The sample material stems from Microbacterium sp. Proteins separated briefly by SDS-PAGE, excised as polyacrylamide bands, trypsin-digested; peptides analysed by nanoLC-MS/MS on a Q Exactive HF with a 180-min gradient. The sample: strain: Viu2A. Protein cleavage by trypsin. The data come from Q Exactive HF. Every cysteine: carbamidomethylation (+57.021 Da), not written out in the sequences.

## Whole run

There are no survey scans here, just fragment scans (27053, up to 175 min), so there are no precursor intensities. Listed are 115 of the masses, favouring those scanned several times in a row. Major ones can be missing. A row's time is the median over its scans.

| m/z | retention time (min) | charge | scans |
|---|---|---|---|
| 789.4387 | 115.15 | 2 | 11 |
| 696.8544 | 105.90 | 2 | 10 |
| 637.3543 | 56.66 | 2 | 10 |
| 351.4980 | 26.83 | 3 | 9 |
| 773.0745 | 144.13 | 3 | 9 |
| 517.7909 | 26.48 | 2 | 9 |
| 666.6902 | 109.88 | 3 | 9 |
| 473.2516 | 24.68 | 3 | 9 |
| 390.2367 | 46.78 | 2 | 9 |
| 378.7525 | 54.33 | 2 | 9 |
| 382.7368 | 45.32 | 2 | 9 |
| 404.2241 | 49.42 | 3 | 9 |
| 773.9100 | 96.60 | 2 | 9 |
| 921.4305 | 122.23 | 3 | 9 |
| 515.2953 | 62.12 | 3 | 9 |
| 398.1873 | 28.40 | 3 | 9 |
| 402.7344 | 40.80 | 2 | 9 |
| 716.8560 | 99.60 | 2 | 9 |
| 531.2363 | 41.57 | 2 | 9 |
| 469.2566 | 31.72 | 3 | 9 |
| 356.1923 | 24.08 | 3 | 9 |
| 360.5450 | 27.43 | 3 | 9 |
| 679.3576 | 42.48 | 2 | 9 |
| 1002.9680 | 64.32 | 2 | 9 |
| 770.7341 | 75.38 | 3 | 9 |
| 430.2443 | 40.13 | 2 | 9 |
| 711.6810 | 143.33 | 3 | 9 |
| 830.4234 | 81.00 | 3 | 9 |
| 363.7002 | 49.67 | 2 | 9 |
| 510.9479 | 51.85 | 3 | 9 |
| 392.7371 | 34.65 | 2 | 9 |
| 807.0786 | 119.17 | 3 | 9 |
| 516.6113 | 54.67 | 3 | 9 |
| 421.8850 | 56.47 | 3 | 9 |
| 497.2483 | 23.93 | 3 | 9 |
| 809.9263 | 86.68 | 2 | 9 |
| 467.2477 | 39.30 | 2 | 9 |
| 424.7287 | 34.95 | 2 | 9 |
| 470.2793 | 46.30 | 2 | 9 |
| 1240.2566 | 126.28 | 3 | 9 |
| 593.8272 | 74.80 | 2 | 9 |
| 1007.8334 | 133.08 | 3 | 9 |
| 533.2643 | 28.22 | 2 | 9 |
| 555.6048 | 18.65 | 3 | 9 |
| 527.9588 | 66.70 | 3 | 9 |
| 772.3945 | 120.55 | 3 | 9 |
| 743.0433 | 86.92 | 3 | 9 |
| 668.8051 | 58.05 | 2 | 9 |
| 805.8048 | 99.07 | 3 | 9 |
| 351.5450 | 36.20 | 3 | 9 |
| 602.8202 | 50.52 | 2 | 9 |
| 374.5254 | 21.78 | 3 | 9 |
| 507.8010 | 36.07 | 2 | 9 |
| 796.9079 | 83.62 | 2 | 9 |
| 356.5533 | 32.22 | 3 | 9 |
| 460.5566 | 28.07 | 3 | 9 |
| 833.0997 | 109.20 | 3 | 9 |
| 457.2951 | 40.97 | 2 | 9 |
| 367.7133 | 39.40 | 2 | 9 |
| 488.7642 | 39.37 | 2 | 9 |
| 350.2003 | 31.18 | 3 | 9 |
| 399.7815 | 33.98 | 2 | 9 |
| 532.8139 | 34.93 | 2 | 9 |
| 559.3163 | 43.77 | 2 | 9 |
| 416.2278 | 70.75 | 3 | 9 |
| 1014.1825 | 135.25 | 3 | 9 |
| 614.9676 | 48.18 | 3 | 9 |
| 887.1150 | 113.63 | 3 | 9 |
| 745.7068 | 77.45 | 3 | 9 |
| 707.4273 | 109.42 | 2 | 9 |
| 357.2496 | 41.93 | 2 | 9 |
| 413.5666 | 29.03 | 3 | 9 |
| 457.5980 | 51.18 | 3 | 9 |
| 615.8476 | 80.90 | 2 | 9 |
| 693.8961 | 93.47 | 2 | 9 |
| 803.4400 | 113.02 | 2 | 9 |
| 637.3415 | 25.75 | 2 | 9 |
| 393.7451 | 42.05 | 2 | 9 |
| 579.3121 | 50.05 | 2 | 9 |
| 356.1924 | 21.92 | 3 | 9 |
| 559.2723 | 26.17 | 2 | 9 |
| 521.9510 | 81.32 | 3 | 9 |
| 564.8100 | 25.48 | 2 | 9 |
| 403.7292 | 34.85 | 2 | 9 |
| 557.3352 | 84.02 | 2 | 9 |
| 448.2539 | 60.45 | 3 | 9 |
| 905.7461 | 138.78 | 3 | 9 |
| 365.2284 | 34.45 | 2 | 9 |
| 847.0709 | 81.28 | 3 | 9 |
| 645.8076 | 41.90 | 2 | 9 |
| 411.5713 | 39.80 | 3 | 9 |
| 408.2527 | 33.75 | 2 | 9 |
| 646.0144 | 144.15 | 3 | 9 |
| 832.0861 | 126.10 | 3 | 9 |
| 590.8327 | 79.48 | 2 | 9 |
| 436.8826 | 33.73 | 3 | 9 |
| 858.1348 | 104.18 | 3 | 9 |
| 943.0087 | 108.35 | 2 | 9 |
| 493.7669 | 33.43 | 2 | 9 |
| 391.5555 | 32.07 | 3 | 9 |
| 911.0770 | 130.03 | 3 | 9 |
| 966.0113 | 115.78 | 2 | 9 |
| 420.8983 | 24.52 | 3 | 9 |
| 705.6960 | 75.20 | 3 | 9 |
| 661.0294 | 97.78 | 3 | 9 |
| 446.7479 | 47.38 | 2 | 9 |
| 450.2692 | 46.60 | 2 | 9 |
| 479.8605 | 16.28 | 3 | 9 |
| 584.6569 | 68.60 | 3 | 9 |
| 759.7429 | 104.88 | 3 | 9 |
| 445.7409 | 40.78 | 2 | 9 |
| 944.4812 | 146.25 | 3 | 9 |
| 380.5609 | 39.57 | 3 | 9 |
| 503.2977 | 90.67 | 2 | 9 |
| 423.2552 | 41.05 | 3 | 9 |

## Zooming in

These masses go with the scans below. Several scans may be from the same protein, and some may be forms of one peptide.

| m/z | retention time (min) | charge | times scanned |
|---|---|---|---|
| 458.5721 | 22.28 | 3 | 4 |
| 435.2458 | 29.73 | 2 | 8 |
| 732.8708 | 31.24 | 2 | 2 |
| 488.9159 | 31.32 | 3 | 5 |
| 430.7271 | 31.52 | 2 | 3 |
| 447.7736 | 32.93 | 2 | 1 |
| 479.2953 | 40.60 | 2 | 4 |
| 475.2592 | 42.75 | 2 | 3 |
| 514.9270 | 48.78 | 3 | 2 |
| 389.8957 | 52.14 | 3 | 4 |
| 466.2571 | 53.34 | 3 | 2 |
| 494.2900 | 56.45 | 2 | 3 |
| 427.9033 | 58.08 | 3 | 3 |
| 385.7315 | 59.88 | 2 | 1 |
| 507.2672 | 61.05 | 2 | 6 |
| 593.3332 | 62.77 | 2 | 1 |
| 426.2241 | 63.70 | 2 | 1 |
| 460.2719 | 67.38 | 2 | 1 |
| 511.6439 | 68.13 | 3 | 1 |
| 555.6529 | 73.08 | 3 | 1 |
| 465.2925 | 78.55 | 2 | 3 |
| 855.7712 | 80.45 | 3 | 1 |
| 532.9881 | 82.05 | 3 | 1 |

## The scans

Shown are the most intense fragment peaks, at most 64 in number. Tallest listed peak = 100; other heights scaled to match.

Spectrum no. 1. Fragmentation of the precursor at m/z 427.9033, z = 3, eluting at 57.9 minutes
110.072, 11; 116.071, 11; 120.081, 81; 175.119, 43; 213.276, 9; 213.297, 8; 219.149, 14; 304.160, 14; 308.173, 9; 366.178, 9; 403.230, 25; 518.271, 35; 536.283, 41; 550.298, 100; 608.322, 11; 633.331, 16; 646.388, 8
Putative peptide: VAHLDPVFVER (confidence 99%)
From: Hydantoinase (MLI01_21210, A0A4Y4B6H7, Microbacterium maritypicum)
Identified fragments: 110.072 is imm(H), 120.081 is imm(F), 175.119 is y1, 304.160 is y2, 308.173 is b3, 366.178 is internal HLD, 403.230 is y3, 518.271 is b5-H2O, 536.283 is b5, 550.298 is y4, 633.331 is b6

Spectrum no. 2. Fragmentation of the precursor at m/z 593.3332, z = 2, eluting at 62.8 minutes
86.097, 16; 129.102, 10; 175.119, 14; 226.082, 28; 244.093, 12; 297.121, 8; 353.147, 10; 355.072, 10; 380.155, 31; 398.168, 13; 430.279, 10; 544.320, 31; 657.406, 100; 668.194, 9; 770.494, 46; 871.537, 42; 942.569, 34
Putative peptide: ENATIINAALR (confidence 99%)
From: Hydantoinase (MLI01_21210, A0A4Y4B6H7, Microbacterium maritypicum)
Identified fragments: 86.097 is imm(L/I), 175.119 is y1, 226.082 is b2-H2O, 244.093 is b2, 297.121 is b3-H2O, 398.168 is b4-H2O, 430.279 is y4, 544.320 is y5, 657.406 is y6, 770.494 is y7, 871.537 is y8, 942.569 is y9

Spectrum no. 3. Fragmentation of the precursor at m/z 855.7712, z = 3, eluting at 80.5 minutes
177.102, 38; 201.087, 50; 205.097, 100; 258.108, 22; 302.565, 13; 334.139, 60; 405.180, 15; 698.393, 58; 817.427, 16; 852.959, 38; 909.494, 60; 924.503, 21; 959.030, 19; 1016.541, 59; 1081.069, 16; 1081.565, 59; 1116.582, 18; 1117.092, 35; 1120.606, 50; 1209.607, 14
Putative peptide: FGEAEDVLAVEERPVPEPAAGQVR (confidence 99%)
From: Oxidoreductase/dehydrogenase (MLI01_14400, A0A4Y4B402, Microbacterium maritypicum)
Identified fragments: 177.102 is a2, 201.087 is internal EA, 205.097 is b2, 258.108 is internal GEA, 334.139 is b3, 405.180 is b4, 698.393 is y7, 817.427 is y15²⁺, 852.959 is y16²⁺, 909.494 is y17²⁺, 924.503 is y9, 959.030 is y18²⁺, 1016.541 is y19²⁺, 1081.069 is y20²⁺, 1116.582 is y21²⁺, 1117.092 is y21²⁺ 13C, 1120.606 is y11, 1209.607 is y23²⁺

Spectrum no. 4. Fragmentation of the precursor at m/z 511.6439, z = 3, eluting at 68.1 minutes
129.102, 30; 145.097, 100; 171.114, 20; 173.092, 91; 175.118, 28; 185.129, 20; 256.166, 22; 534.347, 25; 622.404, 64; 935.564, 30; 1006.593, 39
Putative peptide: TAVAALAAELPLHKK (confidence 90%)
From: Phosphoenolpyruvate-protein phosphotransferase (MLI01_12050, A0A4Y4B7D5, Microbacterium maritypicum)
Identified fragments: 129.102 is y1-H2O, 145.097 is a2, 171.114 is internal AV, 173.092 is b2, 185.129 is internal AL, 256.166 is internal AAL, 622.404 is y5, 935.564 is y8, 1006.593 is y9

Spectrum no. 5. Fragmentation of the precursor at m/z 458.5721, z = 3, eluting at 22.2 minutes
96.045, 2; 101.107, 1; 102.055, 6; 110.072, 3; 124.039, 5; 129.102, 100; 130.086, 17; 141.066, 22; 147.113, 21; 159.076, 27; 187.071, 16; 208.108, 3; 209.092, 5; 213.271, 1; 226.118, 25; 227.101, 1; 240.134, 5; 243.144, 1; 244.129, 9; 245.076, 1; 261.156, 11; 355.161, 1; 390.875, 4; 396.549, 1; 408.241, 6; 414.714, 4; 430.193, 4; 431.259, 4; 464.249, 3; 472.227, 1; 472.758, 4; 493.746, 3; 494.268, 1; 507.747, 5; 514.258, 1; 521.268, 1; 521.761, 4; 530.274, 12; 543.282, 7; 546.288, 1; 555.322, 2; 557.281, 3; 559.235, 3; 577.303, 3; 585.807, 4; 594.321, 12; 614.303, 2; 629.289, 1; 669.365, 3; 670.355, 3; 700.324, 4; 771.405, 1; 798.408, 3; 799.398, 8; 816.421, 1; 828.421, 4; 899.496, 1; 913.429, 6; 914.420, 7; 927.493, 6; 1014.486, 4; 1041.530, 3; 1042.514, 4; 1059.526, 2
Putative peptide: GEKDELRDAVNK (confidence 99%)
From: Basic amino acid ABC transporter substrate-binding protein (F6W70_13265, A0AAD3X2S9, Microbacterium maritypicum)
Identified fragments: 101.107 is imm(K), 102.055 is imm(E), 129.102 is y1-H2O, 130.086 is y1-NH3, 147.113 is y1, 159.076 is a2, 187.071 is b2, 243.144 is y2-H2O, 244.129 is y2-NH3, 245.076 is internal DE, 261.156 is y2, 396.549 is y10³⁺, 408.241 is y7²⁺, 414.714 is b7²⁺, 430.193 is b4, 431.259 is y4, 464.249 is y8-NH3²⁺, 472.227 is b8²⁺, 472.758 is y8²⁺, 507.747 is b9²⁺, 514.258 is internal DELR, 521.268 is y9-H2O²⁺, 521.761 is y9-NH3²⁺, 530.274 is y9²⁺, 546.288 is y5, 557.281 is b10²⁺, 559.235 is b5, 585.807 is y10-NH3²⁺, 594.321 is y10²⁺, 614.303 is b11²⁺, 828.421 is b7, 927.493 is y8-NH3, 1014.486 is b9, 1041.530 is y9-H2O, 1042.514 is y9-NH3

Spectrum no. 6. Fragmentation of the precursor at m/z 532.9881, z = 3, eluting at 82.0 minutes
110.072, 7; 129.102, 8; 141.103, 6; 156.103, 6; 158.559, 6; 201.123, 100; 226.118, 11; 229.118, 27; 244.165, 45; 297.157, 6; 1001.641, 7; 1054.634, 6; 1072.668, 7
Putative peptide: DIAPQAPVHLLVVPK (confidence 90%)
From: HIT domain-containing protein (NMQ05_07875, A0ACD4BAW4, Microbacterium maritypicum)
Identified fragments: 110.072 is imm(H), 129.102 is y1-H2O, 201.123 is a2, 226.118 is internal PQ, 229.118 is b2, 244.165 is y2, 297.157 is internal APQ, 1001.641 is y9, 1072.668 is y10

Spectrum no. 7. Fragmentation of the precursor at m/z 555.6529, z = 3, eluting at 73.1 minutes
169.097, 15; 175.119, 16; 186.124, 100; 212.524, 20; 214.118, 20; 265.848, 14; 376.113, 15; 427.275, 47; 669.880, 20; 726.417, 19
Putative peptide: NVIAADLDPNRVIVR (confidence 90%)
From: CoA ester lyase (F6W70_08070, A0AAD3X4V8, Microbacterium maritypicum)
Identified fragments: 175.119 is y1, 186.124 is a2, 214.118 is b2, 427.275 is y7²⁺, 669.880 is y12²⁺, 726.417 is y13²⁺

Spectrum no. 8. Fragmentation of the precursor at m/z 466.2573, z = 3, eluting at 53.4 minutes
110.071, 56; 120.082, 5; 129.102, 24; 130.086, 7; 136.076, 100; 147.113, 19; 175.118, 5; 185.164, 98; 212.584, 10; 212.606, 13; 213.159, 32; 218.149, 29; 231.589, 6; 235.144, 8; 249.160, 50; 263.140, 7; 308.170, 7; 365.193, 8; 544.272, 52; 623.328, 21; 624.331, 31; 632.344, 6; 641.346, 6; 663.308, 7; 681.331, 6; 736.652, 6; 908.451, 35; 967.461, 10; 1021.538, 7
Putative peptide: IVYLGGLHPNDAK (confidence 99%)
From: SDR family oxidoreductase (F6W70_10895, A0AAD3X0M5, Microbacterium maritypicum)
Identified fragments: 110.071 is imm(H), 129.102 is y1-H2O, 130.086 is y1-NH3, 136.076 is imm(Y), 147.113 is y1, 185.164 is a2, 213.159 is b2, 218.149 is y2, 235.144 is internal VY-CO, 263.140 is internal VY, 308.170 is internal GLH, 365.193 is internal GGLH, 544.272 is y5, 681.331 is y6, 908.451 is y9, 1021.538 is y10

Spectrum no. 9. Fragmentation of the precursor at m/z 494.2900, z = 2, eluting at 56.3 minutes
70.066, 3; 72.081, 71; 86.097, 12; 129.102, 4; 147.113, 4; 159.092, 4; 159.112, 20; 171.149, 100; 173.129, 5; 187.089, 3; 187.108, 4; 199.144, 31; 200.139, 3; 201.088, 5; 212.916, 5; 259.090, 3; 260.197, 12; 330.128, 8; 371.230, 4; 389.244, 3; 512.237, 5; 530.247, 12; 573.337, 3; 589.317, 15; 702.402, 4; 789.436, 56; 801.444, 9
Putative peptide: VVSLAEEIK (confidence 99%)
From: DUF305 domain-containing protein (F6W70_12905, A0AAD3X2I6, Microbacterium maritypicum)
Identified fragments: 72.081 is imm(V), 86.097 is imm(L/I), 129.102 is y1-H2O, 147.113 is y1, 159.112 is internal VS-CO, 171.149 is a2, 187.108 is internal VS, 199.144 is b2, 201.088 is internal AE, 260.197 is y2, 330.128 is internal AEE, 371.230 is y3-H2O, 389.244 is y3, 589.317 is y5, 702.402 is y6, 789.436 is y7

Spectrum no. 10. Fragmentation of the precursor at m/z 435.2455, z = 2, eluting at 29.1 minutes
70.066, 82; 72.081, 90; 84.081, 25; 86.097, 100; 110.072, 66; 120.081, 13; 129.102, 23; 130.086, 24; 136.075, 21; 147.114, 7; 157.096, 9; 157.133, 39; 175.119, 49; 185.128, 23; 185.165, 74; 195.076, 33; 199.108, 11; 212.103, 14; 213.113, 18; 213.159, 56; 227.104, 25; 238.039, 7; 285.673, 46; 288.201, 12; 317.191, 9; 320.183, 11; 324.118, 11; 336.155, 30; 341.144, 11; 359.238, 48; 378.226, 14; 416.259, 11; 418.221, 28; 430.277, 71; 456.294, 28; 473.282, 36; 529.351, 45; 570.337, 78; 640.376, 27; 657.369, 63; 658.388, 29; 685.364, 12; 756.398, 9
Putative peptide: LADNPALR (confidence 98%)
From: Deoxyribodipyrimidine photo-lyase (phrA, A0A4Y4B5D1, Microbacterium maritypicum)
Identified fragments: 70.066 is imm(P), 86.097 is imm(L/I), 157.133 is a2, 175.119 is y1, 185.128 is b2, 285.673 is y5²⁺, 288.201 is y2, 359.238 is y3, 456.294 is y4, 570.337 is y5, 685.364 is y6, 756.398 is y7

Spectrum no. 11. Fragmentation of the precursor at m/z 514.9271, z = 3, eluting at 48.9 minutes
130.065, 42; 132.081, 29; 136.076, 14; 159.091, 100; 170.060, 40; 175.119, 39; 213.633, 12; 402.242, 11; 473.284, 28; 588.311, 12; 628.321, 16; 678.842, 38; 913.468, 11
Putative peptide: WTGERPDLDAVQR (confidence 99%)
From: DUF1684 domain-containing protein (PWF71_17405, A0AAJ5VB95, Microbacterium maritypicum)
Identified fragments: 159.091 is imm(W), 175.119 is y1, 402.242 is y3, 473.284 is y4, 588.311 is y5, 628.321 is y11²⁺, 678.842 is y12²⁺, 913.468 is y8

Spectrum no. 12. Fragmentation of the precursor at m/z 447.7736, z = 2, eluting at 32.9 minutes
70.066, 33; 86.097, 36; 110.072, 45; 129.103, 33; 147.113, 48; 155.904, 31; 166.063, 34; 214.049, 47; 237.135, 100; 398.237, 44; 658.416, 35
Putative peptide: VHITSPIK (confidence 90%)
From: 50S ribosomal protein L9 (rplI, A0ACD4B6M7, Microbacterium maritypicum)
Identified fragments: 70.066 is imm(P), 86.097 is imm(L/I), 110.072 is imm(H), 129.103 is y1-H2O, 147.113 is y1, 237.135 is b2, 398.237 is y7²⁺, 658.416 is y6

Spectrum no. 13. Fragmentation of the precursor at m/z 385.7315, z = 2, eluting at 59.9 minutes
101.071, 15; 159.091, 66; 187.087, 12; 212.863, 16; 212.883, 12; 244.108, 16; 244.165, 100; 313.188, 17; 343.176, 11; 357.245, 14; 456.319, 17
Putative peptide: AGWVLPK (confidence 99%)
From: Peptide-methionine (S)-S-oxide reductase MsrA (msrA, A0ACD4B5A0, Microbacterium maritypicum)
Identified fragments: 101.071 is a2, 159.091 is imm(W), 244.108 is internal GW, 244.165 is y2, 313.188 is y5-NH3²⁺, 343.176 is internal GWV, 357.245 is y3, 456.319 is y4

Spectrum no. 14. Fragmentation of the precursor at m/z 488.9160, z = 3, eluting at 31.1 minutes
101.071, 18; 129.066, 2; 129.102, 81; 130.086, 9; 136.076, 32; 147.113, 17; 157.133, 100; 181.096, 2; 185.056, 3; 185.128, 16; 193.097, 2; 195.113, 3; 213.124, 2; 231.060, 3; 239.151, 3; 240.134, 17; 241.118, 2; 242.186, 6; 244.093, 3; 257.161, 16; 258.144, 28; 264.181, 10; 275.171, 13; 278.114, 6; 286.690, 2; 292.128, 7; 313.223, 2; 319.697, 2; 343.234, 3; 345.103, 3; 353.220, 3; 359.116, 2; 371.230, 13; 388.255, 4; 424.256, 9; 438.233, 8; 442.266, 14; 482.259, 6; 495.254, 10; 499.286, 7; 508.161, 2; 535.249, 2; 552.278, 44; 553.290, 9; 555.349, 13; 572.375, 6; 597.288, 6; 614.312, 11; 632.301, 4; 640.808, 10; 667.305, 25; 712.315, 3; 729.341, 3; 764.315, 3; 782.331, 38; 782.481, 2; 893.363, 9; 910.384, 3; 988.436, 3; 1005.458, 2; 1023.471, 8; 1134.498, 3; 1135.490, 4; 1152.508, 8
Putative peptide: ALKELQDDGGYQK (confidence 99%)
From: Basic amino acid ABC transporter substrate-binding protein (F6W70_13265, A0AAD3X2S9, Microbacterium maritypicum)
Identified fragments: 101.071 is imm(Q), 129.102 is y1-H2O, 130.086 is y1-NH3, 136.076 is imm(Y), 147.113 is y1, 157.133 is a2, 185.128 is b2, 213.124 is b4-NH3²⁺, 231.060 is internal DD, 242.186 is internal LK, 244.093 is internal QD, 257.161 is y2-H2O, 258.144 is y2-NH3, 275.171 is y2, 278.114 is internal GGY, 292.128 is internal YQ, 313.223 is b3, 345.103 is internal DDGG, 353.220 is internal LKE-H2O, 371.230 is internal LKE, 424.256 is b4-H2O, 438.233 is y3, 442.266 is b4, 495.254 is y4, 499.286 is internal KELQ, 535.249 is y5-NH3, 552.278 is y5, 555.349 is b5, 632.301 is y11-NH3²⁺, 640.808 is y11²⁺, 667.305 is y6, 764.315 is y7-H2O, 782.331 is y7, 893.363 is y8-NH3, 910.384 is y8, 1005.458 is y9-H2O, 1023.471 is y9, 1134.498 is y10-H2O, 1135.490 is y10-NH3, 1152.508 is y10

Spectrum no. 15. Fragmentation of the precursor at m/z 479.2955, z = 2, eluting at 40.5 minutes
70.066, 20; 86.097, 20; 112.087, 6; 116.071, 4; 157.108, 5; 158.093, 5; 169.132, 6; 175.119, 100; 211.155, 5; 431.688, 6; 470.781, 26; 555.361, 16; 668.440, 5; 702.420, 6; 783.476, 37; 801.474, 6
Putative peptide: RVSLVLDR (confidence 99%)
From: Beta sliding clamp (MLI01_01620, A0A4Y4B4R4, Microbacterium maritypicum)
Identified fragments: 86.097 is imm(L/I), 112.087 is imm(R-NH3), 157.108 is y1-H2O, 158.093 is y1-NH3, 175.119 is y1, 470.781 is precursor-NH3²⁺, 555.361 is b5, 668.440 is b6, 702.420 is y6, 783.476 is b7, 801.474 is y7

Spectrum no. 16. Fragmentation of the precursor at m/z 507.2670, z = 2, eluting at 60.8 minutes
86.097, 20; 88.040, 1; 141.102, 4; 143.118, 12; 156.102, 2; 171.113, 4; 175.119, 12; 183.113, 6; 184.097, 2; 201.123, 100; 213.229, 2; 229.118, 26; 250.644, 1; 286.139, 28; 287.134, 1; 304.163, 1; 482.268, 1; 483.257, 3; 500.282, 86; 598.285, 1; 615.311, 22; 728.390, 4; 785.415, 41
Putative peptide: DLGIDPVER (confidence 99%)
From: Glucose-6-phosphate isomerase (pgi, A0A4Y4BCR0, Microbacterium maritypicum)
Identified fragments: 86.097 is imm(L/I), 88.040 is a1, 143.118 is internal LG-CO, 171.113 is internal LG, 175.119 is y1, 201.123 is a2, 229.118 is b2, 250.644 is y4²⁺, 286.139 is b3, 287.134 is y2-NH3, 304.163 is y2, 482.268 is y4-H2O, 483.257 is y4-NH3, 500.282 is y4, 598.285 is y5-NH3, 615.311 is y5, 728.390 is y6, 785.415 is y7

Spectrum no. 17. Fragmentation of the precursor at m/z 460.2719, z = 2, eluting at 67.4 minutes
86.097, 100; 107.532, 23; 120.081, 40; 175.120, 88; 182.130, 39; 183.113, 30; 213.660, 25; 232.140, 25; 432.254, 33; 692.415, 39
Putative peptide: QVFLSIGR (confidence 99%)
From: CBS domain-containing protein (NMQ05_11720, A0ACD4B2M4, Microbacterium maritypicum)
Identified fragments: 86.097 is imm(L/I), 120.081 is imm(F), 175.120 is y1, 232.140 is y2, 432.254 is y4, 692.415 is y6

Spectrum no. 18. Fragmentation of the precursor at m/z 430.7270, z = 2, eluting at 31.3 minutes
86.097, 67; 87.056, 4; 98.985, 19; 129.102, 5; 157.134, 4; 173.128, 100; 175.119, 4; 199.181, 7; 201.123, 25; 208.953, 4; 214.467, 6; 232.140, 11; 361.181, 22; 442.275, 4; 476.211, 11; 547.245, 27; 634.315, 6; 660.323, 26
Putative peptide: SILADEGR (confidence 99%)
From: DNA gyrase subunit A (gyrA, A0A4Y4B5T4, Microbacterium maritypicum)
Identified fragments: 86.097 is imm(L/I), 173.128 is a2, 175.119 is y1, 201.123 is b2, 232.140 is y2, 361.181 is y3, 476.211 is y4, 547.245 is y5, 660.323 is y6

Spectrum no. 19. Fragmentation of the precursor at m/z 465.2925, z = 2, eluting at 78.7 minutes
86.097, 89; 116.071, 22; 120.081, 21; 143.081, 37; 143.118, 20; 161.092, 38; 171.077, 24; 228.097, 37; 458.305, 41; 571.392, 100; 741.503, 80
Putative peptide: STGILAVLR (confidence 90%)
From: 2-dehydro-3-deoxy-phosphogluconate aldolase (kdgA, A0A4Y4B9K8, Microbacterium maritypicum)
Identified fragments: 86.097 is imm(L/I), 161.092 is a2, 171.077 is b2-H2O, 228.097 is b3-H2O, 458.305 is y4, 571.392 is y5, 741.503 is y7

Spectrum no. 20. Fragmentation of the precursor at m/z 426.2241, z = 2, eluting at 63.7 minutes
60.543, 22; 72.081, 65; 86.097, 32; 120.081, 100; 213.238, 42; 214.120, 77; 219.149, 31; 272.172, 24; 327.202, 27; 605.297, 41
Putative peptide: VFGFEPR (confidence 90%)
From: Prolyl oligopeptidase family serine peptidase (NMQ05_06540, A0ACD4B934, Microbacterium maritypicum)
Identified fragments: 72.081 is imm(V), 120.081 is imm(F), 219.149 is a2, 272.172 is y2, 605.297 is y5

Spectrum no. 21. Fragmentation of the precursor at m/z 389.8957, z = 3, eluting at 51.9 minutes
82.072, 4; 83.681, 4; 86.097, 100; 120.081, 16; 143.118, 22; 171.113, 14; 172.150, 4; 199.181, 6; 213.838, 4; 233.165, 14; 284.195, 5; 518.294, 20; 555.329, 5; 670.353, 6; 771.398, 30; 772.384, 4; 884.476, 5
Putative peptide: LGLITDGTHIK (confidence 99%)
From: Glucose-6-phosphate isomerase (pgi, A0A4Y4BCR0, Microbacterium maritypicum)
Identified fragments: 86.097 is imm(L/I), 143.118 is a2, 171.113 is b2, 284.195 is b3, 555.329 is y5, 670.353 is y6, 771.398 is y7, 884.476 is y8

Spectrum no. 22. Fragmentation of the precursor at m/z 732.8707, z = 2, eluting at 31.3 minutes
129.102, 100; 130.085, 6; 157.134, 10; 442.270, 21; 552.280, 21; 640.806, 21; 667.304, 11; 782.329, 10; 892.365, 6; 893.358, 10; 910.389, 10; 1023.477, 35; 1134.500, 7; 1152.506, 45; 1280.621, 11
Same neutral mass as scan 14, at another charge and at about the same time. The peaks in common include scan 14's b4, y5, y6, y7, y8, y9, y10 and y11²⁺.
Putative peptide: ALKELQDDGGYQK (confidence 99%)
From: Basic amino acid ABC transporter substrate-binding protein (F6W70_13265, A0AAD3X2S9, Microbacterium maritypicum)
Identified fragments: 129.102 is y1-H2O, 130.085 is y1-NH3, 157.134 is a2, 442.270 is b4, 552.280 is y5, 640.806 is y11²⁺, 667.304 is y6, 782.329 is y7, 892.365 is y8-H2O, 893.358 is y8-NH3, 910.389 is y8, 1023.477 is y9, 1134.500 is y10-H2O, 1152.506 is y10, 1280.621 is y11

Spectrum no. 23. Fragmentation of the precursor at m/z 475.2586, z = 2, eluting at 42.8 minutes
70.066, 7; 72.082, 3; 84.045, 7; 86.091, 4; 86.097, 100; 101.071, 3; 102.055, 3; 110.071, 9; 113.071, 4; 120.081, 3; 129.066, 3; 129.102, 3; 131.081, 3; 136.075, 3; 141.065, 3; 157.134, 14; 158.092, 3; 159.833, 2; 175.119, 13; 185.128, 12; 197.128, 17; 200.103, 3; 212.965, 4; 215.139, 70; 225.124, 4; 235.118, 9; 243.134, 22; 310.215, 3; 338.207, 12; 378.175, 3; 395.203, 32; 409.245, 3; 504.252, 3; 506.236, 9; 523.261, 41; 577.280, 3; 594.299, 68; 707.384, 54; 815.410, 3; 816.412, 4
Putative peptide: ELLAQGYR (confidence 99%)
From: Alpha/beta hydrolase (F6W70_11265, A0AAD3ZXG1, Microbacterium maritypicum)
Identified fragments: 84.045 is imm(E-H2O), 86.097 is imm(L/I), 101.071 is imm(Q), 102.055 is a1, 136.075 is imm(Y), 157.134 is internal LA-CO, 158.092 is y1-NH3, 175.119 is y1, 185.128 is internal LA, 200.103 is internal AQ, 215.139 is a2, 225.124 is b2-H2O, 243.134 is b2, 338.207 is b3-H2O, 378.175 is y3-NH3, 395.203 is y3, 409.245 is b4-H2O, 506.236 is y4-NH3, 523.261 is y4, 594.299 is y5, 707.384 is y6

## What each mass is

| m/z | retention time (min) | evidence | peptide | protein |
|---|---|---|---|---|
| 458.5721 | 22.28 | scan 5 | GEKDELRDAVNK | Basic amino acid ABC transporter substrate-binding protein (A0AAD3X2S9) |
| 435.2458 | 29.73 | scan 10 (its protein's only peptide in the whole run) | LADNPALR | phrA (rests on one peptide) |
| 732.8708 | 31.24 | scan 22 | ALKELQDDGGYQK | Basic amino acid ABC transporter substrate-binding protein (A0AAD3X2S9) |
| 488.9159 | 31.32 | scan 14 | ALKELQDDGGYQK | Basic amino acid ABC transporter substrate-binding protein (A0AAD3X2S9) |
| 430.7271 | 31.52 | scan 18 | SILADEGR | gyrA |
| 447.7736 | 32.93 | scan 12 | VHITSPIK | rplI |
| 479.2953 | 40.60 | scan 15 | RVSLVLDR | Beta sliding clamp (A0A4Y4B4R4) |
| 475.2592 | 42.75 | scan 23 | ELLAQGYR | Alpha/beta hydrolase (A0AAD3ZXG1) |
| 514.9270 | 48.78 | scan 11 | WTGERPDLDAVQR | DUF1684 domain-containing protein (A0AAJ5VB95) |
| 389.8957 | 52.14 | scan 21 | LGLITDGTHIK | pgi |
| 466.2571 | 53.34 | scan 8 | IVYLGGLHPNDAK | SDR family oxidoreductase (A0AAD3X0M5) |
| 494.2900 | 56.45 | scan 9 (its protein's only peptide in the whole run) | VVSLAEEIK | DUF305 domain-containing protein (A0AAD3X2I6) (rests on one peptide) |
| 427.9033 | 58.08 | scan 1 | VAHLDPVFVER | Hydantoinase (A0A4Y4B6H7) |
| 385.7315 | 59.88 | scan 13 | AGWVLPK | msrA |
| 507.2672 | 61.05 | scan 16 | DLGIDPVER | pgi |
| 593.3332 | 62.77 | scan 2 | ENATIINAALR | Hydantoinase (A0A4Y4B6H7) |
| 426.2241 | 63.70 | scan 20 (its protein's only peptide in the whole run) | VFGFEPR | Prolyl oligopeptidase family serine peptidase (A0ACD4B934) (rests on one peptide) |
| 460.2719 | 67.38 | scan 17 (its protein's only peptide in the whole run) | QVFLSIGR | CBS domain-containing protein (A0ACD4B2M4) (rests on one peptide) |
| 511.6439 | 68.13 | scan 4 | TAVAALAAELPLHKK | Phosphoenolpyruvate-protein phosphotransferase (A0A4Y4B7D5) |
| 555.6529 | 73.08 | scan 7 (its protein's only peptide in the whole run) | NVIAADLDPNRVIVR | CoA ester lyase (A0AAD3X4V8) (rests on one peptide) |
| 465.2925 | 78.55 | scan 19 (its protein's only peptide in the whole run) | STGILAVLR | kdgA (rests on one peptide) |
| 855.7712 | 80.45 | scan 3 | FGEAEDVLAVEERPVPEPAAGQVR | Oxidoreductase/dehydrogenase (A0A4Y4B402) |
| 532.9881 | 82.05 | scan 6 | DIAPQAPVHLLVVPK | HIT domain-containing protein (A0ACD4BAW4) |

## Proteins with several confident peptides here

- Scans 1 and 2: 2 peptides of Hydantoinase (MLI01_21210, A0A4Y4B6H7, Microbacterium maritypicum). These scans cover residues 177-187 and 353-363 of its 499 residues.
- Scans 5, 14 and 22: 2 peptides of Basic amino acid ABC transporter substrate-binding protein (F6W70_13265, A0AAD3X2S9, Microbacterium maritypicum). These scans cover residues 239-263 of its 272 residues.
- Scans 16 and 21: 2 peptides of Glucose-6-phosphate isomerase (pgi, A0A4Y4BCR0, Microbacterium maritypicum). These scans cover residues 154-162 and 253-263 of its 535 residues.